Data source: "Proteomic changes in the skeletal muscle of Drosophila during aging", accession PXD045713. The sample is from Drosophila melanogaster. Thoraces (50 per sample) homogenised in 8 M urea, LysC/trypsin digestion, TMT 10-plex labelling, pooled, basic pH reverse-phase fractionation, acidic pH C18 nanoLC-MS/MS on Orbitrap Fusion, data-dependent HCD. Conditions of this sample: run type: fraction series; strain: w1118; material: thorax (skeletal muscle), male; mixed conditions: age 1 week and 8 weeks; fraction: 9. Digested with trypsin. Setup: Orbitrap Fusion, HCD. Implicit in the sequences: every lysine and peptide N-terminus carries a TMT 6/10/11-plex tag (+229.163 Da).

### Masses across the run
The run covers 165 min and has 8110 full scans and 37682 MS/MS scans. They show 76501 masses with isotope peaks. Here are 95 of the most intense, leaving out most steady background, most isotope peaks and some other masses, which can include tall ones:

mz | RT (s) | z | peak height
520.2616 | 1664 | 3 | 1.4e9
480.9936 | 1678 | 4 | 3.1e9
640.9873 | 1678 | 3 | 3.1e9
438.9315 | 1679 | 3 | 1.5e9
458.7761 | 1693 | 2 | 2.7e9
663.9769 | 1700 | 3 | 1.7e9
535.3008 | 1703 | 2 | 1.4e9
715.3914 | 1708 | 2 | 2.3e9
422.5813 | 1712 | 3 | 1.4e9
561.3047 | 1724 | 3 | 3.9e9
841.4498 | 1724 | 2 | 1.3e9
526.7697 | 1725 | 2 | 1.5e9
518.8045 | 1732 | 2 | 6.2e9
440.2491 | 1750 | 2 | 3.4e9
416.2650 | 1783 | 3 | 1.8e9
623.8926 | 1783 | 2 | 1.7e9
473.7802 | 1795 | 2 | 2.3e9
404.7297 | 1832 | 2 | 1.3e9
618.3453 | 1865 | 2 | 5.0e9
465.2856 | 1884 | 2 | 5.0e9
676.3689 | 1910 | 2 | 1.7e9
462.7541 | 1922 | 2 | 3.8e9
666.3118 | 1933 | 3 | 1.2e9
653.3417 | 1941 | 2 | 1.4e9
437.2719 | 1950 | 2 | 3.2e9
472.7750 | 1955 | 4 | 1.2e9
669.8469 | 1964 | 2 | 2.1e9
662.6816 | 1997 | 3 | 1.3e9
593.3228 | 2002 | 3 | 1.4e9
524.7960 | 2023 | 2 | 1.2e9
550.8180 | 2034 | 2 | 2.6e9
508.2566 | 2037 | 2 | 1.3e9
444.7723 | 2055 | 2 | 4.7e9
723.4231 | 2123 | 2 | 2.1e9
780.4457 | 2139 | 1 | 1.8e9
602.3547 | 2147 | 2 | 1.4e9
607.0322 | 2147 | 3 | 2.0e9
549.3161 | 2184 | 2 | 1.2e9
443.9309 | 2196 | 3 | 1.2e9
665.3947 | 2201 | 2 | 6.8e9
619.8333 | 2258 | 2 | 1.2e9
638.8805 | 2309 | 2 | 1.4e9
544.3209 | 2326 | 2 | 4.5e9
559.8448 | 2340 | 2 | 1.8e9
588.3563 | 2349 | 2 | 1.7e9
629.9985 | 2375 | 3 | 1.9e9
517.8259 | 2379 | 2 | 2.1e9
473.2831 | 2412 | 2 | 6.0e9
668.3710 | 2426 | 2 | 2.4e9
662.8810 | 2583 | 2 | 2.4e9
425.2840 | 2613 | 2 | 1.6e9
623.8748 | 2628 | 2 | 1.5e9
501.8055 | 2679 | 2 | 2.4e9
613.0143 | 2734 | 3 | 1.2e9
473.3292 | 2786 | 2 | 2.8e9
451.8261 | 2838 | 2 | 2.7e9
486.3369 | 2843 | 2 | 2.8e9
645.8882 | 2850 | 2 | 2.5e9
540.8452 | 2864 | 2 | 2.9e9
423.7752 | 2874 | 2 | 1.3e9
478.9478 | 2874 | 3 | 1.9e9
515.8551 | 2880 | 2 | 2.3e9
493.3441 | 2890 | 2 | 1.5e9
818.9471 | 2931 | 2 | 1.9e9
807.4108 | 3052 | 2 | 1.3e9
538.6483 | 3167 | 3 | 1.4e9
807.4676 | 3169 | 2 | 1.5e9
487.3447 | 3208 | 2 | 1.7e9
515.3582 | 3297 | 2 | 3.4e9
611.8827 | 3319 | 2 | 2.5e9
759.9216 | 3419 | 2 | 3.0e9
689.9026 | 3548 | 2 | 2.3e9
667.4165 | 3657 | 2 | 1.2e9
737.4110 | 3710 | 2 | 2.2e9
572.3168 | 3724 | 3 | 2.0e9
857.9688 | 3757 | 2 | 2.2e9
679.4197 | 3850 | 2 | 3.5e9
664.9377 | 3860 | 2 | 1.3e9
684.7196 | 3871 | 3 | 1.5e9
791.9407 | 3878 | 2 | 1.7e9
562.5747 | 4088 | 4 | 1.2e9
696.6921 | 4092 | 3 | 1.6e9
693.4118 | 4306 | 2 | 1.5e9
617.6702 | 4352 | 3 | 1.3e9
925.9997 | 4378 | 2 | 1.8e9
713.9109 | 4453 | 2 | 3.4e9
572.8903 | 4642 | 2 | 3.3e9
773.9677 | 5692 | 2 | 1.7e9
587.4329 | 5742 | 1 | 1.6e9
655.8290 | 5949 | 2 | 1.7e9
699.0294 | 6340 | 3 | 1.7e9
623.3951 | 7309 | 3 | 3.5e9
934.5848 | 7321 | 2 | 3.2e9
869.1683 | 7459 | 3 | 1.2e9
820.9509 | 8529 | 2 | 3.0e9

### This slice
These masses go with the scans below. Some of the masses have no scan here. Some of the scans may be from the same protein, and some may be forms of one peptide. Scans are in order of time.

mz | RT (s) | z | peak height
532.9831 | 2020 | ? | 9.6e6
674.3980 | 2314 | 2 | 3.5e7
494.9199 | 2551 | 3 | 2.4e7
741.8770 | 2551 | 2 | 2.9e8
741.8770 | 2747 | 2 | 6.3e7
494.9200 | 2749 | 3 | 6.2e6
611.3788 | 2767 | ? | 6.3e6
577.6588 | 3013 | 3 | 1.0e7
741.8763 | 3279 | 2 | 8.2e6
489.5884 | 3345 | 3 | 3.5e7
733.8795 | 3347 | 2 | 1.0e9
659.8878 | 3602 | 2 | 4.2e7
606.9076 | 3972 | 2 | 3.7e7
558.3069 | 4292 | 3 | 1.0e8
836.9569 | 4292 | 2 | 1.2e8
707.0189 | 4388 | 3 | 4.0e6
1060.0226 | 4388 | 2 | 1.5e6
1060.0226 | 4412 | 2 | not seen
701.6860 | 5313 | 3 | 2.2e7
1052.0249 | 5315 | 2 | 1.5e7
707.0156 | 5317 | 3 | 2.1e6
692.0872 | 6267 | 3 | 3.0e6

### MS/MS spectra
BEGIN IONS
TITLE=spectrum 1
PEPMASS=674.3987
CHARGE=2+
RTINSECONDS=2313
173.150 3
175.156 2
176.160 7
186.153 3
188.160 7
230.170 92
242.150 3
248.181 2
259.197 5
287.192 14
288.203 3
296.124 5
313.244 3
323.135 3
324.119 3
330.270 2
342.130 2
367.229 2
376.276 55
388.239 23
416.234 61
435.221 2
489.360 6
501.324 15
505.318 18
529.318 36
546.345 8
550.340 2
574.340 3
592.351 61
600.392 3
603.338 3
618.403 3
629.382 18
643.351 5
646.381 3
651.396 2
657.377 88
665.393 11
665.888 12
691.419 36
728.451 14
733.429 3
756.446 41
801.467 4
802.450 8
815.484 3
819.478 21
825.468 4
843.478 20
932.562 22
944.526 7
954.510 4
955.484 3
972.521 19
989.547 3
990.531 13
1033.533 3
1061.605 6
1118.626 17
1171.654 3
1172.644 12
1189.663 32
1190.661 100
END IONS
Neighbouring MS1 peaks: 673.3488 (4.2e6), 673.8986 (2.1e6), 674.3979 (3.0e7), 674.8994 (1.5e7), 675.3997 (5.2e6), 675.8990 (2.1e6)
Possible peptides: {"GELQVSEK": "99%"}
From: Ribosome maturation protein SBDS (CG8549-RA, B5RJ18)
Assigned peaks:
intact tag: 230.17
b4: 657.38
b2: 416.23
y3: 592.35
y1: 376.28
b5: 756.45
b3: 529.32
y4: 691.42
a2: 388.24
y6: 932.56
y5: 819.48
b6: 843.48
b7: 972.52
y2: 505.32
a4: 629.38
a3: 501.32
b1: 287.19
a5: 728.45
precursor-NH3++: 665.89
precursor-H2O++: 665.39
y5-NH3: 802.45
a7: 944.53
y7: 1061.61
a1: 259.20
b7-H2O: 954.51
y5-H2O: 801.47
b6-H2O: 825.47
internal LQ: 242.15
y3-H2O: 574.34
a6: 815.48

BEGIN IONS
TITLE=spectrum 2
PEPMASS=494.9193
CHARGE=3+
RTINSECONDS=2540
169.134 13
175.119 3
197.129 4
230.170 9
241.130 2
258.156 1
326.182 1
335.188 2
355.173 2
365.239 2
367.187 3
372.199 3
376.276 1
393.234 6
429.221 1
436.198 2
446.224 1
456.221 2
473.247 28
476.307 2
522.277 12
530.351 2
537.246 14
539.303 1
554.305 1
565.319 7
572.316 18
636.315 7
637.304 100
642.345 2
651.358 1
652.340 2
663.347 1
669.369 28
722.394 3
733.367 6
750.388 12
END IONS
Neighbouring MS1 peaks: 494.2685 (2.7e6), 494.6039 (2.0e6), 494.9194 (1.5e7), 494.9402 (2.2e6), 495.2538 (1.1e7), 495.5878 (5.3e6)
Possible peptides: {"YEDIPVTNM(+15.99)R": "99%"}
From: dihydrolipoyllysine-residue acetyltransferase (Dlat, Q9VM14)
Assigned peaks:
b3: 637.30
y4-CH4SO: 473.25
y6-CH4SO: 669.37
y5-CH4SO: 572.32
y4: 537.25
internal PV-CO: 169.13
b4: 750.39
b2: 522.28
intact tag: 230.17
y5: 636.32
b1: 393.23
y6: 733.37
internal PV: 197.13
y1: 175.12
a4: 722.39
y3-CH4SO: 372.20
y6++: 367.19
a1: 365.24
y6-CH4SO++: 335.19
y3: 436.20
y2-CH4SO: 258.16

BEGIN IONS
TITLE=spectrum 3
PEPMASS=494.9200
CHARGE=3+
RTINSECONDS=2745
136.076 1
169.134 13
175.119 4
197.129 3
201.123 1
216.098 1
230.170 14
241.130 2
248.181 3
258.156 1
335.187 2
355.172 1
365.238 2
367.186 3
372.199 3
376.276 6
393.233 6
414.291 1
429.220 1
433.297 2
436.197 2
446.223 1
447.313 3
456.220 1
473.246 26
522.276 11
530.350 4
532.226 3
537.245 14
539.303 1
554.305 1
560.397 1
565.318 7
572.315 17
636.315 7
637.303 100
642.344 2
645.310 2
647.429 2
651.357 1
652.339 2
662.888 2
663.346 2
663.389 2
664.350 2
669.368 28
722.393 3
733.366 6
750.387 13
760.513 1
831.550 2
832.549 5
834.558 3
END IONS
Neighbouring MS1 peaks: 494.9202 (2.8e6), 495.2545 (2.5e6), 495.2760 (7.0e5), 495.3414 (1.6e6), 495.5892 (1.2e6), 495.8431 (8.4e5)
Same precursor as scan 2, but 3 min later. The peaks in common include scan 2's b3, b4, y1, y3, y4, y5, y6 and y6++.
Possible peptides: {"YEDIPVTNM(+15.99)R": "99%"}
From: dihydrolipoyllysine-residue acetyltransferase (Dlat, Q9VM14)
Assigned peaks:
b3: 637.30
y6-CH4SO: 669.37
y4-CH4SO: 473.25
y5-CH4SO: 572.32
y4: 537.25
intact tag: 230.17
internal PV-CO: 169.13
b4: 750.39
b2: 522.28
y5: 636.32
b1: 393.23
y6: 733.37
y1: 175.12
internal PV: 197.13
a4: 722.39
y6++: 367.19
y3-CH4SO: 372.20
a1: 365.24
y6-CH4SO++: 335.19
y3: 436.20
immonium Y: 136.08
internal VT: 201.12
y2-CH4SO: 258.16
internal TN: 216.10

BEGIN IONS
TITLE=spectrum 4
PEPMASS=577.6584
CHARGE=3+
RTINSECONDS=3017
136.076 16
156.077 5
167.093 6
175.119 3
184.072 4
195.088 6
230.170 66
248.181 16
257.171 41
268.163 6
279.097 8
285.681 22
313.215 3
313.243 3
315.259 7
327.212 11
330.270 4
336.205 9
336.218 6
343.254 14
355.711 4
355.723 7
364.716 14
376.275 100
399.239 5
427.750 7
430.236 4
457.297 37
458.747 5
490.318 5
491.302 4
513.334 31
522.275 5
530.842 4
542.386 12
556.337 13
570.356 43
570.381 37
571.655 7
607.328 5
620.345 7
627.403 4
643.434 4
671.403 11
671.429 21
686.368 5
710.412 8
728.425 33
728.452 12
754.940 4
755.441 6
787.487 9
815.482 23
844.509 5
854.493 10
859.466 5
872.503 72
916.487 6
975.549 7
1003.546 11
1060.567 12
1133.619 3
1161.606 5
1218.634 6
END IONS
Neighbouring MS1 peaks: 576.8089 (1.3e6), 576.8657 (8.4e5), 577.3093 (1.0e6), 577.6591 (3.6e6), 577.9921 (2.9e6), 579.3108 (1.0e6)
Possible peptides: {"LNLTGSGMGTGHK": "99%"}
From: UBX domain-containing protein 6 (amls, Q7K0S5)
Assigned peaks:
y1: 376.28
b7: 872.50
intact tag: 230.17
y3: 570.36
y2++: 257.17
b3: 570.38
b2: 457.30
y5: 728.43
y2: 513.33
b6: 815.48
y3++: 285.68
b4: 671.43
y5++: 364.72
b1: 343.25
b5: 728.45
a3: 542.39
b9: 1060.57
y4: 671.40
b8: 1003.55
b7-H2O: 854.49
y4++: 336.21
a6: 787.49
y5-H2O: 710.41
precursor-H2O+++: 571.66
a8: 975.55
a1: 315.26
y7: 916.49
b11: 1218.63
internal GH-CO: 167.09
internal GH: 195.09
y7++: 458.75
b10: 1161.61
y6: 859.47
a7: 844.51
y5-H2O++: 355.71
y6++: 430.24
a4: 643.43
a10: 1133.62

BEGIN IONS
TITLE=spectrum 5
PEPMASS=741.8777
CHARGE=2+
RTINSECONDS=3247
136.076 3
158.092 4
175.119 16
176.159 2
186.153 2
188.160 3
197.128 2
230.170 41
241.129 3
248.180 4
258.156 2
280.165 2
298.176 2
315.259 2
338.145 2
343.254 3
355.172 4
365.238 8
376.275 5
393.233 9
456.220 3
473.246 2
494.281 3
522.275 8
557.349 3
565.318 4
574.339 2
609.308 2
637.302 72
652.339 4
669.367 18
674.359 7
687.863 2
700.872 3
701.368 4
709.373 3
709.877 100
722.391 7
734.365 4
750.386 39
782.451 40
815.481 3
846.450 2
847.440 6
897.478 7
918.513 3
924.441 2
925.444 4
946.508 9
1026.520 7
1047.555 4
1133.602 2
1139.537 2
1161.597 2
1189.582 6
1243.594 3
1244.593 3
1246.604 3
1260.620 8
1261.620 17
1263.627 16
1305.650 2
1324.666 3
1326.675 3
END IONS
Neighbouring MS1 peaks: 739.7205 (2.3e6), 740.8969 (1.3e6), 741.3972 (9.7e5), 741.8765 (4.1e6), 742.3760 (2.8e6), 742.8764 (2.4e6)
The same neutral mass as scan 3, at another charge, but 8 min later. Shared peaks include scan 3's b1, b2, b3, b4 and y1.
Possible peptides: {"YEDIPVTNM(+15.99)R": "99%"}
From: dihydrolipoyllysine-residue acetyltransferase (Dlat, Q9VM14)
Assigned peaks:
precursor-CH4SO++: 709.88
b3: 637.30
intact tag: 230.17
y7-CH4SO: 782.45
b4: 750.39
y6-CH4SO: 669.37
y1: 175.12
b1: 393.23
b6: 946.51
b2: 522.28
a1: 365.24
y8-CH4SO: 897.48
y9-CH4SO: 1026.52
a4: 722.39
b5: 847.44
y1-NH3: 158.09
b7: 1047.56
a2: 494.28
immonium Y: 136.08
a6: 918.51
a8: 1133.60
y7: 846.45
a3: 609.31
internal PVT: 298.18
internal PVT-H2O: 280.17
y4-CH4SO: 473.25
y2-CH4SO: 258.16
b8: 1161.60

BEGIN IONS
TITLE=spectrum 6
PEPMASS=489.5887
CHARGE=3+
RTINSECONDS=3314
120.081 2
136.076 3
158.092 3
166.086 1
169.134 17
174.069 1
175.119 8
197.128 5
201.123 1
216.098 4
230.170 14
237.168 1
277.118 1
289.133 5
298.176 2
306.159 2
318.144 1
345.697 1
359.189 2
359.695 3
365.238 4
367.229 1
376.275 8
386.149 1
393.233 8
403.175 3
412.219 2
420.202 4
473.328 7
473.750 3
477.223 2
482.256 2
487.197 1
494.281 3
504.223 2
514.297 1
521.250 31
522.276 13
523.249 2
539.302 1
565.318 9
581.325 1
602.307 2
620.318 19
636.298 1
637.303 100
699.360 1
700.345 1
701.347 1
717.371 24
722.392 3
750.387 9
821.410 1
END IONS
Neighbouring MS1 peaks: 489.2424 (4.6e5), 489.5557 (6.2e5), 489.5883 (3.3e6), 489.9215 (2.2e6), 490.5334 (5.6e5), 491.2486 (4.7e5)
Compared with scan 2, this peptide measures about 15.99 Da lighter. Recurring here: scan 2's b1, b2, b3, b4 and y1. Shifted by that mass, divided by the ion's charge: scan 2's y3 to 420.20, y4 to 521.25, y5 to 620.32, y6 to 717.37, y6++ to 359.19.
Possible peptides: {"YEDIPVTNMR": "99%"}
From: dihydrolipoyllysine-residue acetyltransferase (Dlat, Q9VM14)
Assigned peaks:
b3: 637.30
y4: 521.25
y6: 717.37
y5: 620.32
internal PV-CO: 169.13
intact tag: 230.17
b2: 522.28
b4: 750.39
y1: 175.12
b1: 393.23
internal PV: 197.13
y2-NH3: 289.13
internal TN: 216.10
a1: 365.24
y3: 420.20
a2: 494.28
immonium Y: 136.08
y3-NH3: 403.18
a4: 722.39
y1-NH3: 158.09
y4-NH3: 504.22
y6++: 359.19
y5-H2O: 602.31
y2: 306.16
internal PVTN: 412.22
internal PVT: 298.18
internal VT: 201.12
y6-NH3: 700.35
y6-H2O: 699.36

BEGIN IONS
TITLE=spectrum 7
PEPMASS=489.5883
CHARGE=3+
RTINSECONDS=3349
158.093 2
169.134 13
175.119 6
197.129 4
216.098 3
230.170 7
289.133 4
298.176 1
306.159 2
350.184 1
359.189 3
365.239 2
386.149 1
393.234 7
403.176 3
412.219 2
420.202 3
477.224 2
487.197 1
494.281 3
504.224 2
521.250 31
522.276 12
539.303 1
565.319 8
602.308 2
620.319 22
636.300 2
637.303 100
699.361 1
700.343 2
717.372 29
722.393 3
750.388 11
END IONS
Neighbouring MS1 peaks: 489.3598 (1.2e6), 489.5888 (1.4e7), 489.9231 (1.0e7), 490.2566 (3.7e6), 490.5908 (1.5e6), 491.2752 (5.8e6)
The same precursor as scan 6. Shared peaks include scan 6's b4, y1, y2, y3, y4, y5, y6 and y6++.
Possible peptides: {"YEDIPVTNMR": "99%"}
From: dihydrolipoyllysine-residue acetyltransferase (Dlat, Q9VM14)
Assigned peaks:
b3: 637.30
y4: 521.25
y6: 717.37
y5: 620.32
internal PV-CO: 169.13
b2: 522.28
b4: 750.39
b1: 393.23
intact tag: 230.17
y1: 175.12
y2-NH3: 289.13
internal PV: 197.13
y3: 420.20
y6++: 359.19
internal TN: 216.10
a2: 494.28
y3-NH3: 403.18
a4: 722.39
a1: 365.24
y4-NH3: 504.22
y5-H2O: 602.31
y6-NH3: 700.34
y2: 306.16
y1-NH3: 158.09
internal PVTN: 412.22
internal PVT: 298.18
y6-H2O: 699.36
y6-H2O++: 350.18

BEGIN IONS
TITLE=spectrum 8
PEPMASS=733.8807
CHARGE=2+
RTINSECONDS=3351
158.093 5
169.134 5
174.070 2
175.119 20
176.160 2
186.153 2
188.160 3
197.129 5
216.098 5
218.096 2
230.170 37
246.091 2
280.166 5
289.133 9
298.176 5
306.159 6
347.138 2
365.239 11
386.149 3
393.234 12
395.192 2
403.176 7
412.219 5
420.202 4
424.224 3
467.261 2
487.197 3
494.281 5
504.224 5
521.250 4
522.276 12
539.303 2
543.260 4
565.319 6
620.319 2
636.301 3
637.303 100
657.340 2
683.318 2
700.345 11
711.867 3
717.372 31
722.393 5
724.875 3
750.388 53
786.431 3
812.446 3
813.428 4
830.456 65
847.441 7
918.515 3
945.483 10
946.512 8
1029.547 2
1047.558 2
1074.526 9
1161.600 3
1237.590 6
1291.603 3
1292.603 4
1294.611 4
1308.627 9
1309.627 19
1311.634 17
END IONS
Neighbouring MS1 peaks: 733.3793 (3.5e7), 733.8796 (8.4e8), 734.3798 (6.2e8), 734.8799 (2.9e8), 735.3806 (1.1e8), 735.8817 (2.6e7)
Same neutral mass as scan 6, in a different charge state. Shared peaks include that scan's b3, b4, y1, y2, y3, y4, y5 and y6.
Possible peptides: {"YEDIPVTNMR": "99%"}
From: dihydrolipoyllysine-residue acetyltransferase (Dlat, Q9VM14)
Assigned peaks:
b3: 637.30
y7: 830.46
b4: 750.39
intact tag: 230.17
y6: 717.37
y1: 175.12
b1: 393.23
b2: 522.28
a1: 365.24
y6-NH3: 700.35
y8: 945.48
y9: 1074.53
y2-NH3: 289.13
b6: 946.51
y3-NH3: 403.18
b5: 847.44
y2: 306.16
a2: 494.28
internal PVT-H2O: 280.17
internal PVT: 298.18
internal TN: 216.10
internal PVTN: 412.22
y4-NH3: 504.22
internal PV: 197.13
y1-NH3: 158.09
internal PV-CO: 169.13
a4: 722.39
y4: 521.25
y7-NH3: 813.43
internal PVTNM: 543.26
y3: 420.20
precursor-H2O++: 724.88
y7-H2O: 812.45
a6: 918.52
b8: 1161.60
b7: 1047.56
b7-H2O: 1029.55
internal NM-CO: 218.10
internal TNM: 347.14
y5: 620.32
internal NM: 246.09

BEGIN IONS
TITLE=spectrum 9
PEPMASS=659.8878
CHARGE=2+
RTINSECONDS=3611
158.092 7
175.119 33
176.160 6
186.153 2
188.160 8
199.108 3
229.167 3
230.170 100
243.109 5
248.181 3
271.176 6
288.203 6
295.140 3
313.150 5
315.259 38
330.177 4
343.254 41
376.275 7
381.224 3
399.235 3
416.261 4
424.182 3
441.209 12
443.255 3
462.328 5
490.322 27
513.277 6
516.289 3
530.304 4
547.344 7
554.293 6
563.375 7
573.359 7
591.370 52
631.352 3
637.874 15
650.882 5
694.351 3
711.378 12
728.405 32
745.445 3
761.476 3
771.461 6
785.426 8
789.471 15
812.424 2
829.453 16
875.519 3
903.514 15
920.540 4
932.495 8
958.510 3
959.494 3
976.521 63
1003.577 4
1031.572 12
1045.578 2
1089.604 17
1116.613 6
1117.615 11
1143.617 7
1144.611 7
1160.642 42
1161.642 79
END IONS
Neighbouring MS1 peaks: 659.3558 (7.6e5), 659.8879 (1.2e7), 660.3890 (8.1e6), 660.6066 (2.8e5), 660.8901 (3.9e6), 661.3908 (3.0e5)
Possible peptides: {"IFTPTNQIR": "99%"}
From: Ribosome maturation protein SBDS (CG8549-RA, B5RJ18)
Assigned peaks:
intact tag: 230.17
y8: 976.52
b3: 591.37
b1: 343.25
a1: 315.26
y1: 175.12
y6: 728.41
b2: 490.32
y7: 829.45
b5: 789.47
b6: 903.51
y6-NH3: 711.38
b7: 1031.57
internal PTNQ: 441.21
a3: 563.38
y1-NH3: 158.09
b3-H2O: 573.36
y4-NH3: 513.28
b5-H2O: 771.46
y2: 288.20
internal PTNQI: 554.29
y2-NH3: 271.18
internal PTN: 313.15
precursor-H2O++: 650.88
internal NQ: 243.11
a2: 462.33
y3: 416.26
a7: 1003.58
y4: 530.30
a5: 761.48
a6: 875.52
internal PTN-H2O: 295.14
y8-NH3: 959.49
y5: 631.35
y8-H2O: 958.51
y3-NH3: 399.24
internal TP: 199.11
y7-NH3: 812.42

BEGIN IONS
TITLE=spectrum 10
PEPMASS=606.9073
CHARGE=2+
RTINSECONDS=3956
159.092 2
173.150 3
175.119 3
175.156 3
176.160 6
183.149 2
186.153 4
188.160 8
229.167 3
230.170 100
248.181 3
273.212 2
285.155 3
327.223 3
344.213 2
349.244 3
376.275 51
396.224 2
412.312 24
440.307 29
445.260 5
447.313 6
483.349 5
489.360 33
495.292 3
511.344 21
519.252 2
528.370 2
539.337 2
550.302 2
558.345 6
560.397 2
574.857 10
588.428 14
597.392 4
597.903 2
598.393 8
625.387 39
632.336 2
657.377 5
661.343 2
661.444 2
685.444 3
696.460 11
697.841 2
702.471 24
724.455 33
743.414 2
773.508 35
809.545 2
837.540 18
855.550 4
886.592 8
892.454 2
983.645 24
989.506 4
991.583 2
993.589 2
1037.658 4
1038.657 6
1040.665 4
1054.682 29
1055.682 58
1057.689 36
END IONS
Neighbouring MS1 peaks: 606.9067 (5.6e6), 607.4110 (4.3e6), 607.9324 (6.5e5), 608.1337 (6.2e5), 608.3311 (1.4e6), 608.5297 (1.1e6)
Possible peptides: {"PIANVIK": "85%"}
Assigned peaks:
intact tag: 230.17
y1: 376.28
b4: 625.39
y5: 773.51
y2: 489.36
b5: 724.46
b2: 440.31
y4: 702.47
a2: 412.31
b3: 511.34
b6: 837.54
y3: 588.43
a5: 696.46
y6: 886.59
precursor-NH3++: 598.39
a3: 483.35
a4: 597.39
y4-NH3: 685.44
b1: 327.22
internal ANV: 285.16
a6: 809.55
precursor-H2O++: 597.90

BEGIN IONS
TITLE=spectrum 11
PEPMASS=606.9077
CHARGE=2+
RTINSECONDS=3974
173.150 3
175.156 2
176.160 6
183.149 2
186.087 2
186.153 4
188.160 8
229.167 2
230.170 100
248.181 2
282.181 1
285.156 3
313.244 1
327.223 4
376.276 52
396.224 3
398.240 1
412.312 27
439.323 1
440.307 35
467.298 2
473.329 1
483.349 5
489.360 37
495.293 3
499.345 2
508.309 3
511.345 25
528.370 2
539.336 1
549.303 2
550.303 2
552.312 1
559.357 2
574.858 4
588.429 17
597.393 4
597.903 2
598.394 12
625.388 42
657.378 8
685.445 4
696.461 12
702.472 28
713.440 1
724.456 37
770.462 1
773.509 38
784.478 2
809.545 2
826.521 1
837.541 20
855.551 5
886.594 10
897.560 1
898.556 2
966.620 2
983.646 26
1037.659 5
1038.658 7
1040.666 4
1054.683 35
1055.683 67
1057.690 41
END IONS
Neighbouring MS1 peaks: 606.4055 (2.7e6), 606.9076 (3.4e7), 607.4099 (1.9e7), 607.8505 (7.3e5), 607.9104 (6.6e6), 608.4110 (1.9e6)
The same precursor as scan 10 and at about the same time. Shared peaks include scan 10's b5, b6, y1, y2, y3, y4, y5 and y6.
Possible peptides: {"PIANVIK": "85%"}
Assigned peaks:
intact tag: 230.17
y1: 376.28
b4: 625.39
y5: 773.51
y2: 489.36
b5: 724.46
b2: 440.31
y4: 702.47
a2: 412.31
b3: 511.35
b6: 837.54
y3: 588.43
precursor-NH3++: 598.39
a5: 696.46
y6: 886.59
a3: 483.35
a4: 597.39
b1: 327.22
y4-NH3: 685.45
internal ANV: 285.16
a6: 809.55
precursor-H2O++: 597.90
internal AN: 186.09
internal IANV: 398.24

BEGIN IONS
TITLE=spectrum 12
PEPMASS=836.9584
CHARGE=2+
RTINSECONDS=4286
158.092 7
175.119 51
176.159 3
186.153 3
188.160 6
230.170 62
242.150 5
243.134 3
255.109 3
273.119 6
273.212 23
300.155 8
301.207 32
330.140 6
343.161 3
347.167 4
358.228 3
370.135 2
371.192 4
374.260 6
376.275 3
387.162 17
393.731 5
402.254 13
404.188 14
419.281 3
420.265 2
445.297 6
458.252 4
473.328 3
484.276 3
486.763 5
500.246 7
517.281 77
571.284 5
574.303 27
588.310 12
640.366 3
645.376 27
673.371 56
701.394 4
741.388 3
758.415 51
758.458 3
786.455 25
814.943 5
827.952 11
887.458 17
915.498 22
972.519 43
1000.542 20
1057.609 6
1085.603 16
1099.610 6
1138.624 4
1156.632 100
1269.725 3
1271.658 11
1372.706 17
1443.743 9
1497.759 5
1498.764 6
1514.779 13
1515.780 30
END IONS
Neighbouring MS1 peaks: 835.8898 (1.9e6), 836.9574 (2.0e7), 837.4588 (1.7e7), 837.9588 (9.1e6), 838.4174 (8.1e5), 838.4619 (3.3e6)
Possible peptides: {"ATDGVIEGIAIGGDR": "99%"}
From: ATP-citrate synthase (Q6AWP8)
Assigned peaks:
b10: 1156.63
b3: 517.28
intact tag: 230.17
b5: 673.37
y8: 758.42
y1: 175.12
b8: 972.52
b1: 301.21
a5: 645.38
b4: 574.30
b6: 786.46
a1: 273.21
b7: 915.50
y10: 1000.54
y4-NH3: 387.16
y14: 1372.71
y9: 887.46
b9: 1085.60
y4: 404.19
b2: 402.25
y6: 588.31
y13: 1271.66
precursor-H2O++: 827.95
internal IEG: 300.16
y1-NH3: 158.09
y5-NH3: 500.25
a2: 374.26
y3-NH3: 330.14
a9: 1057.61
y2-NH3: 273.12
y11: 1099.61
internal GIA: 242.15
y6-NH3: 571.28
internal EGIA: 371.19
y3: 347.17
b10-H2O: 1138.62
y7: 701.39
a6: 758.46
internal IE: 243.13
b11: 1269.73
internal IGGD: 343.16
y8-NH3: 741.39

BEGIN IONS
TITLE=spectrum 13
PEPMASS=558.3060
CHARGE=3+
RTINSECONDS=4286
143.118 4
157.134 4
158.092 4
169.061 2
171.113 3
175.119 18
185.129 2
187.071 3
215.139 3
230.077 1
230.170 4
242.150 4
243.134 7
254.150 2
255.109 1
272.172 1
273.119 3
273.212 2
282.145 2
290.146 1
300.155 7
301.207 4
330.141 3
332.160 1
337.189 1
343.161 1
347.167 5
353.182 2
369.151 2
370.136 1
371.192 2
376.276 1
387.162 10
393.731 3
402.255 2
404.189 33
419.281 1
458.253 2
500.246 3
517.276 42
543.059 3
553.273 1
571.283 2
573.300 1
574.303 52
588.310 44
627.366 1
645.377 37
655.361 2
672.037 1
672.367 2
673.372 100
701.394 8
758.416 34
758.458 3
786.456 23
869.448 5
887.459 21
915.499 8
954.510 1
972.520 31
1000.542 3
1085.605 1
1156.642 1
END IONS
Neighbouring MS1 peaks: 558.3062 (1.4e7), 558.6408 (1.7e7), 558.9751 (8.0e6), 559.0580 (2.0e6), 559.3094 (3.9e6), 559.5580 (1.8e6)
The same neutral mass as scan 12, in a different charge state and at about the same time. Shared peaks include that scan's y1, y3, y4, y6, y7, y8, y9 and y10.
Possible peptides: {"ATDGVIEGIAIGGDR": "99%"}
From: ATP-citrate synthase (Q6AWP8)
Assigned peaks:
b5: 673.37
b4: 574.30
y6: 588.31
a5: 645.38
y8: 758.42
y4: 404.19
b8: 972.52
b6: 786.46
y9: 887.46
y1: 175.12
y4-NH3: 387.16
b7: 915.50
y7: 701.39
internal IEG: 300.16
internal IE: 243.13
y3: 347.17
y9-H2O: 869.45
internal IA-CO: 157.13
intact tag: 230.17
internal GI-CO: 143.12
internal GIA: 242.15
y1-NH3: 158.09
b1: 301.21
y10: 1000.54
y3-NH3: 330.14
internal IE-CO: 215.14
y2-NH3: 273.12
internal GI: 171.11
y5-NH3: 500.25
internal EG: 187.07
a6: 758.46
internal IEG-H2O: 282.15
internal IA: 185.13
b2: 402.26
y6-NH3: 571.28
b5-H2O: 655.36
internal EGIA: 371.19
internal EG-H2O: 169.06
a1: 273.21
internal GGD: 230.08
b9: 1085.61
internal IGGD: 343.16
b10: 1156.64
b8-H2O: 954.51
y2: 290.15

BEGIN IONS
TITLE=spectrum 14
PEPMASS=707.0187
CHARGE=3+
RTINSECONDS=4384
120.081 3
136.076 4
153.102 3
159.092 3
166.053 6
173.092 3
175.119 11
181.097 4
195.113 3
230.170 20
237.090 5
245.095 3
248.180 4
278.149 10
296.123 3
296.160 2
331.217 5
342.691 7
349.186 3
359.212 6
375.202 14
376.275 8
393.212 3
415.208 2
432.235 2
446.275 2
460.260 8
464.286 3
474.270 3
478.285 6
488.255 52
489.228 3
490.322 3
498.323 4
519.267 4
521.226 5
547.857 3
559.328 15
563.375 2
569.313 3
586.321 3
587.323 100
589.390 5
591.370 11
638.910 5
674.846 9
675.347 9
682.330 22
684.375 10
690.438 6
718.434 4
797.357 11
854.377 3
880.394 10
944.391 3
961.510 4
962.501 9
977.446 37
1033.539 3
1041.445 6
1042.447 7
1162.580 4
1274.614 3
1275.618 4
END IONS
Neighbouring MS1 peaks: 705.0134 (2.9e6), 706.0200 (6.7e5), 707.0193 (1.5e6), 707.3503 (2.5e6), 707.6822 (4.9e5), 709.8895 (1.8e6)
Possible peptides: {"EEVPPPTVPM(+15.99)DYSWAR": "99%"}
From: ATP-citrate synthase (Q6AWP8)
Assigned peaks:
b3: 587.32
b2: 488.26
y8-CH4SO: 977.45
y5: 682.33
intact tag: 230.17
a3: 559.33
y6: 797.36
y1: 175.12
b4: 684.38
internal PPT-H2O: 278.15
y7-CH4SO: 880.39
a2: 460.26
y8 isotope: 1042.45
y8: 1041.45
b1: 359.21
a1: 331.22
y8++: 521.23
y4: 519.27
b7-H2O: 961.51
y11-CH4SO isotope: 1275.62
immonium Y: 136.08
internal PPPT: 393.21
y11-CH4SO: 1274.61
immonium W: 159.09
internal PM(+15.99): 245.10
y8-CH4SO++: 489.23
b3-H2O: 569.31
internal PP: 195.11
y7: 944.39
internal PPT: 296.16
y3-NH3: 415.21
y3: 432.24

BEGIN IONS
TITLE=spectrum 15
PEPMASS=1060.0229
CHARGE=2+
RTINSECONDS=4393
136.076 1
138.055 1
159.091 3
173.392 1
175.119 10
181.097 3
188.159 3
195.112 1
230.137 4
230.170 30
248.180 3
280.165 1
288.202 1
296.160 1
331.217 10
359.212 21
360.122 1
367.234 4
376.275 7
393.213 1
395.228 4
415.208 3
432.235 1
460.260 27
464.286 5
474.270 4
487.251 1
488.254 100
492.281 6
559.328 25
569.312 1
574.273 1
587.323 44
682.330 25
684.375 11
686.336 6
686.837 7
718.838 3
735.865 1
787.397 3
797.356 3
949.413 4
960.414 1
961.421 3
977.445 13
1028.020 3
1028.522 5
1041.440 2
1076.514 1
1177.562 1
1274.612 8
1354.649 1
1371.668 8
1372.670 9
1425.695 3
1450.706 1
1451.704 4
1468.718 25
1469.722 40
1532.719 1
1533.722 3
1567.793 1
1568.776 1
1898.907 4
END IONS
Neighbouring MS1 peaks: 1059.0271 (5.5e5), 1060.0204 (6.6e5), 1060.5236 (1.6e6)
Same neutral mass as scan 14, at another charge and at about the same time. Shared peaks include that scan's b2, b3, b4, y1, y3, y5, y6 and y8.
Possible peptides: {"EEVPPPTVPM(+15.99)DYSWAR": "99%"}
From: ATP-citrate synthase (Q6AWP8)
Assigned peaks:
b2: 488.25
b3: 587.32
y13-CH4SO isotope: 1469.72
intact tag: 230.17
a2: 460.26
y5: 682.33
a3: 559.33
y13-CH4SO: 1468.72
b1: 359.21
y8-CH4SO: 977.45
b4: 684.38
y1: 175.12
a1: 331.22
y12-CH4SO isotope: 1372.67
y12-CH4SO: 1371.67
y11-CH4SO: 1274.61
internal PPPTV: 492.28
precursor-CH4SO++ isotope: 1028.52
internal PPTV: 395.23
y6: 797.36
precursor-CH4SO++: 1028.02
y3-NH3: 415.21
immonium W: 159.09
y8: 1041.44
y9-CH4SO: 1076.51
y10-CH4SO: 1177.56
b3-H2O: 569.31
y13: 1532.72
internal PPT: 296.16
immonium Y: 136.08
internal PP: 195.11
y3: 432.24
y14-CH4SO: 1567.79
internal PPPT: 393.21
internal PM(+15.99)D: 360.12

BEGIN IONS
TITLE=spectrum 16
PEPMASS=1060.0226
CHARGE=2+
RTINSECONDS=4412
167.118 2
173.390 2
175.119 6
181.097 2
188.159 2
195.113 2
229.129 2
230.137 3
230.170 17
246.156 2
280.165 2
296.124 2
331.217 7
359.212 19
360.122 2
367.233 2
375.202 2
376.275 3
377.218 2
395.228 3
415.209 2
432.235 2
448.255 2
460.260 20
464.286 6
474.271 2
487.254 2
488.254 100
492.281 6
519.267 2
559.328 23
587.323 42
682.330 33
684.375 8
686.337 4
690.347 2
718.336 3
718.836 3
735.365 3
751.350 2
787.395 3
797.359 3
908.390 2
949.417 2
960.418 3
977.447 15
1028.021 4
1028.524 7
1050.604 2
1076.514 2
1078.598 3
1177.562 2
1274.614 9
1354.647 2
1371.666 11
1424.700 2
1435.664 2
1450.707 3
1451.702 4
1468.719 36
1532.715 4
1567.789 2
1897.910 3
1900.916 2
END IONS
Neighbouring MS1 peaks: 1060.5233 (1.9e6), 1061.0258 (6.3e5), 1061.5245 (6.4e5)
Same precursor as scan 15 and at about the same time. The peaks in common include scan 15's b2, b3, b4, y1, y3, y5, y6 and y13.
Possible peptides: {"EEVPPPTVPM(+15.99)DYSWAR": "99%"}
From: ATP-citrate synthase (Q6AWP8)
Assigned peaks:
b2: 488.25
b3: 587.32
y13-CH4SO: 1468.72
y5: 682.33
a3: 559.33
a2: 460.26
b1: 359.21
intact tag: 230.17
y8-CH4SO: 977.45
y12-CH4SO: 1371.67
y11-CH4SO: 1274.61
b4: 684.38
a1: 331.22
precursor-CH4SO++ isotope: 1028.52
y1: 175.12
internal PPPTV: 492.28
y12-CH4SO++: 686.34
precursor-CH4SO++: 1028.02
y13: 1532.72
y6: 797.36
internal PPTV: 395.23
y12++ isotope: 718.84
y12++: 718.34
b8: 1078.60
y14-CH4SO: 1567.79
y9-CH4SO: 1076.51
y3: 432.24
y4: 519.27
internal PP: 195.11
y3-NH3: 415.21
internal PM(+15.99)D: 360.12
y10-CH4SO: 1177.56
y2: 246.16
y2-NH3: 229.13
y12: 1435.66
internal PP-CO: 167.12
a8: 1050.60

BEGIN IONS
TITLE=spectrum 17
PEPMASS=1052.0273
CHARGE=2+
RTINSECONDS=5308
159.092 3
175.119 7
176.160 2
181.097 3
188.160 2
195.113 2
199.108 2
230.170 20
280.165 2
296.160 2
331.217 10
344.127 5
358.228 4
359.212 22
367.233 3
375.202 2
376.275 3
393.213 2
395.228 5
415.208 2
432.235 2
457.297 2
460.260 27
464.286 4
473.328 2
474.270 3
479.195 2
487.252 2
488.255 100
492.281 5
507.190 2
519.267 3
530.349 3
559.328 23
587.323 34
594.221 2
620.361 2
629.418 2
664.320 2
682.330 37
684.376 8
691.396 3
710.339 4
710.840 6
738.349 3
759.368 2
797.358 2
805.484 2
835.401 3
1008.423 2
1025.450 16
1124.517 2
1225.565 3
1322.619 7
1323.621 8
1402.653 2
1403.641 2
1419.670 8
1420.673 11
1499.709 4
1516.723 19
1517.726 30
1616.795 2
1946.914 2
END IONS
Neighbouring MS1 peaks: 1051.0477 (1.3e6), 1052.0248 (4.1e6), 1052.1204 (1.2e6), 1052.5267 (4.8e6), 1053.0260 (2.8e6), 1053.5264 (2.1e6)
Compared with scan 16, this peptide measures about 15.99 Da lighter. The peaks in common include scan 16's b2, b3, b4, y1, y3, y4, y5 and y6. Moved by the same mass, divided by the ion's charge: that scan's y12 to 1419.67, y12++ to 710.34, y13 to 1516.72.
Possible peptides: {"EEVPPPTVPMDYSWAR": "99%"}
From: ATP-citrate synthase (Q6AWP8)
Assigned peaks:
b2: 488.26
y5: 682.33
b3: 587.32
y13 isotope: 1517.73
a2: 460.26
a3: 559.33
b1: 359.21
intact tag: 230.17
y13: 1516.72
y8: 1025.45
y12 isotope: 1420.67
a1: 331.22
y11 isotope: 1323.62
y12: 1419.67
b4: 684.38
y1: 175.12
y11: 1322.62
y12++ isotope: 710.84
internal PMD: 344.13
internal PPPTV: 492.28
internal PPTV: 395.23
y12++: 710.34
y13-NH3: 1499.71
immonium W: 159.09
y4: 519.27
y10: 1225.57
internal PT-H2O: 181.10
y9: 1124.52
internal PPT: 296.16
y6: 797.36
internal PP: 195.11
y8-NH3: 1008.42
internal PPPT: 393.21
internal PMDY: 507.19
y3: 432.24
internal PT: 199.11
y3-NH3: 415.21
y12-NH3: 1402.65
y5-H2O: 664.32
internal PMDYS: 594.22

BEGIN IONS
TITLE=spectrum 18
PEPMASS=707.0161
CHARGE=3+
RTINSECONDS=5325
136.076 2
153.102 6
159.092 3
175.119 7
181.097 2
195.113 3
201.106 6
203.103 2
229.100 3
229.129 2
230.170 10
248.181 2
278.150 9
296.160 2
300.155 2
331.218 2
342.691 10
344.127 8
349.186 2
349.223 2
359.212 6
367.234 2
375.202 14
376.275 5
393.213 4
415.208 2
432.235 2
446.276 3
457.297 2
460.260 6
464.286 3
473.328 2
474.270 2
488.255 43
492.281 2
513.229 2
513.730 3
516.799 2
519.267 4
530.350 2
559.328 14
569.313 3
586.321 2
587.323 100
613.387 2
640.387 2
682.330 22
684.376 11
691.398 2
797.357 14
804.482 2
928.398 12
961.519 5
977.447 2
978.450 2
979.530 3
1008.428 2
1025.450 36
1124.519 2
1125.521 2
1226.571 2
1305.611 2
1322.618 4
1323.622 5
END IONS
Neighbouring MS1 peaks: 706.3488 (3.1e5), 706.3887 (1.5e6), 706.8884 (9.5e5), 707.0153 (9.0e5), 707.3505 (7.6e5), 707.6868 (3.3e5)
Same neutral mass as scan 16, at another charge, but 15 min later. A modification may sit on another residue here, which would move the fragments between the two sites. The peaks in common include that scan's b2, b3, b4, y1, y3, y4, y5 and y6.
Possible peptides: {"EEVPP(+15.99)PTVPMDYSWAR": "90%", "EEVPPP(+15.99)TVPMDYSWAR": "5%"}
From: ATP-citrate synthase (Q6AWP8)
Assigned peaks for the first candidate:
b3: 587.32
b2: 488.26
y8: 1025.45
y5: 682.33
a3: 559.33
y6: 797.36
y7: 928.40
b4: 684.38
intact tag: 230.17
internal PMD: 344.13
y1: 175.12
internal PM-CO: 201.11
b1: 359.21
a2: 460.26
y11 isotope: 1323.62
y4: 519.27
y11: 1322.62
y8++ isotope: 513.73
immonium W: 159.09
internal PM: 229.10
b3-H2O: 569.31
y8++: 513.23
y9 isotope: 1125.52
a1: 331.22
immonium Y: 136.08
y3: 432.24
y9: 1124.52
y3-NH3: 415.21
y8-NH3: 1008.43
y2-NH3: 229.13

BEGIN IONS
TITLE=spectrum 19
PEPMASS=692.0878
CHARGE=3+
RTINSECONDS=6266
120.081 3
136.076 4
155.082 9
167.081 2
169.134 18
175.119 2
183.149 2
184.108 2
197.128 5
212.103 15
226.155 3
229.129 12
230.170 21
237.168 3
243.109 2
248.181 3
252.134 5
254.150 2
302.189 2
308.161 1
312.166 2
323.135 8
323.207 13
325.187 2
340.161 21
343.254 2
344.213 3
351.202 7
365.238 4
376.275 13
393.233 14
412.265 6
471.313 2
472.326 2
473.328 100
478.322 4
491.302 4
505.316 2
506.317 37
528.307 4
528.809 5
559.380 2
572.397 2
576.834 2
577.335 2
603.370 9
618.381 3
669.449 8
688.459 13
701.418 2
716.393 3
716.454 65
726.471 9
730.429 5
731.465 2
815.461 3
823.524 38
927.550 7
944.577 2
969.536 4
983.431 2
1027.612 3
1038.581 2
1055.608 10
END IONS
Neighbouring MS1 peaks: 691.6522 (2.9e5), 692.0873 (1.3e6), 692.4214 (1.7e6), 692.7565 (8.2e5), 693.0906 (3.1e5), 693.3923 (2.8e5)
Possible peptides: {"YLPLPNQPVPGPVPK": "99%"}
From: Beta-galactosidase (Ect3, Q9VGE7)
Assigned peaks:
y2: 473.33
b4: 716.45
y6: 823.52
b2: 506.32
intact tag: 230.17
internal PNQ: 340.16
internal PV-CO: 169.13
internal PN: 212.10
b1: 393.23
y1: 376.28
a4: 688.46
b7: 1055.61
internal PG: 155.08
b3: 603.37
y5: 726.47
y4: 669.45
b6: 927.55
internal PVPG: 351.20
y6++: 412.27
internal PV: 197.13
internal PGP: 252.13
a1: 365.24
y12+++: 491.30
a2: 478.32
immonium Y: 136.08
y2++: 237.17
a7: 1027.61
y3: 572.40
b7-NH3: 1038.58
internal LPN: 325.19
internal NQ: 243.11
internal PN-CO: 184.11
internal VPG: 254.15

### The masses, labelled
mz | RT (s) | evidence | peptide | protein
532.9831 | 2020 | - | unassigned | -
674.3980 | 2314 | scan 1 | GELQVSEK | Ribosome maturation protein SBDS (B5RJ18)
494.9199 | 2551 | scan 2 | YEDIPVTNM(+15.99)R | Dlat
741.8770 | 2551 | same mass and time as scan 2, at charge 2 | YEDIPVTNM(+15.99)R | Dlat
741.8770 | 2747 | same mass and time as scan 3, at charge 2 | YEDIPVTNM(+15.99)R | Dlat
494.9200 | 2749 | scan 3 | YEDIPVTNM(+15.99)R | Dlat
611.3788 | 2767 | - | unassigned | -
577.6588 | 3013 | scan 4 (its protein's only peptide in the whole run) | LNLTGSGMGTGHK | amls (rests on one peptide)
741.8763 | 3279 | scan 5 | YEDIPVTNM(+15.99)R | Dlat
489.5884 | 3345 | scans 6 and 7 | YEDIPVTNMR | Dlat
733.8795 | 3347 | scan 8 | YEDIPVTNMR | Dlat
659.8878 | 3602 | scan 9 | IFTPTNQIR | Ribosome maturation protein SBDS (B5RJ18)
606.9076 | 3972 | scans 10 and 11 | PIANVIK | -
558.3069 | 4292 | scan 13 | ATDGVIEGIAIGGDR | ATP-citrate synthase (Q6AWP8)
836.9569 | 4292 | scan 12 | ATDGVIEGIAIGGDR | ATP-citrate synthase (Q6AWP8)
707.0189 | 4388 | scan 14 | EEVPPPTVPM(+15.99)DYSWAR | ATP-citrate synthase (Q6AWP8)
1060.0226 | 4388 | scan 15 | EEVPPPTVPM(+15.99)DYSWAR | ATP-citrate synthase (Q6AWP8)
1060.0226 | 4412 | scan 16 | EEVPPPTVPM(+15.99)DYSWAR | ATP-citrate synthase (Q6AWP8)
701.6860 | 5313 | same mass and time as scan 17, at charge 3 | EEVPPPTVPMDYSWAR | ATP-citrate synthase (Q6AWP8)
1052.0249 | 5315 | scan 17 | EEVPPPTVPMDYSWAR | ATP-citrate synthase (Q6AWP8)
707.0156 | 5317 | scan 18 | EEVPP(+15.99)PTVPMDYSWAR (site uncertain) | ATP-citrate synthase (Q6AWP8)
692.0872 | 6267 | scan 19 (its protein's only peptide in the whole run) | YLPLPNQPVPGPVPK | Ect3 (rests on one peptide)

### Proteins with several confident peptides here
- Scans 1 and 9: 2 peptides of Ribosome maturation protein SBDS (CG8549-RA, B5RJ18). These scans cover residues 12-20 and 100-107 of its 260 residues.
- Scans 12, 13, 14, 15, 16, 17 and 18: 2 peptides of ATP-citrate synthase (Q6AWP8). These scans cover residues 689-703 and 826-841 of its 1112 residues.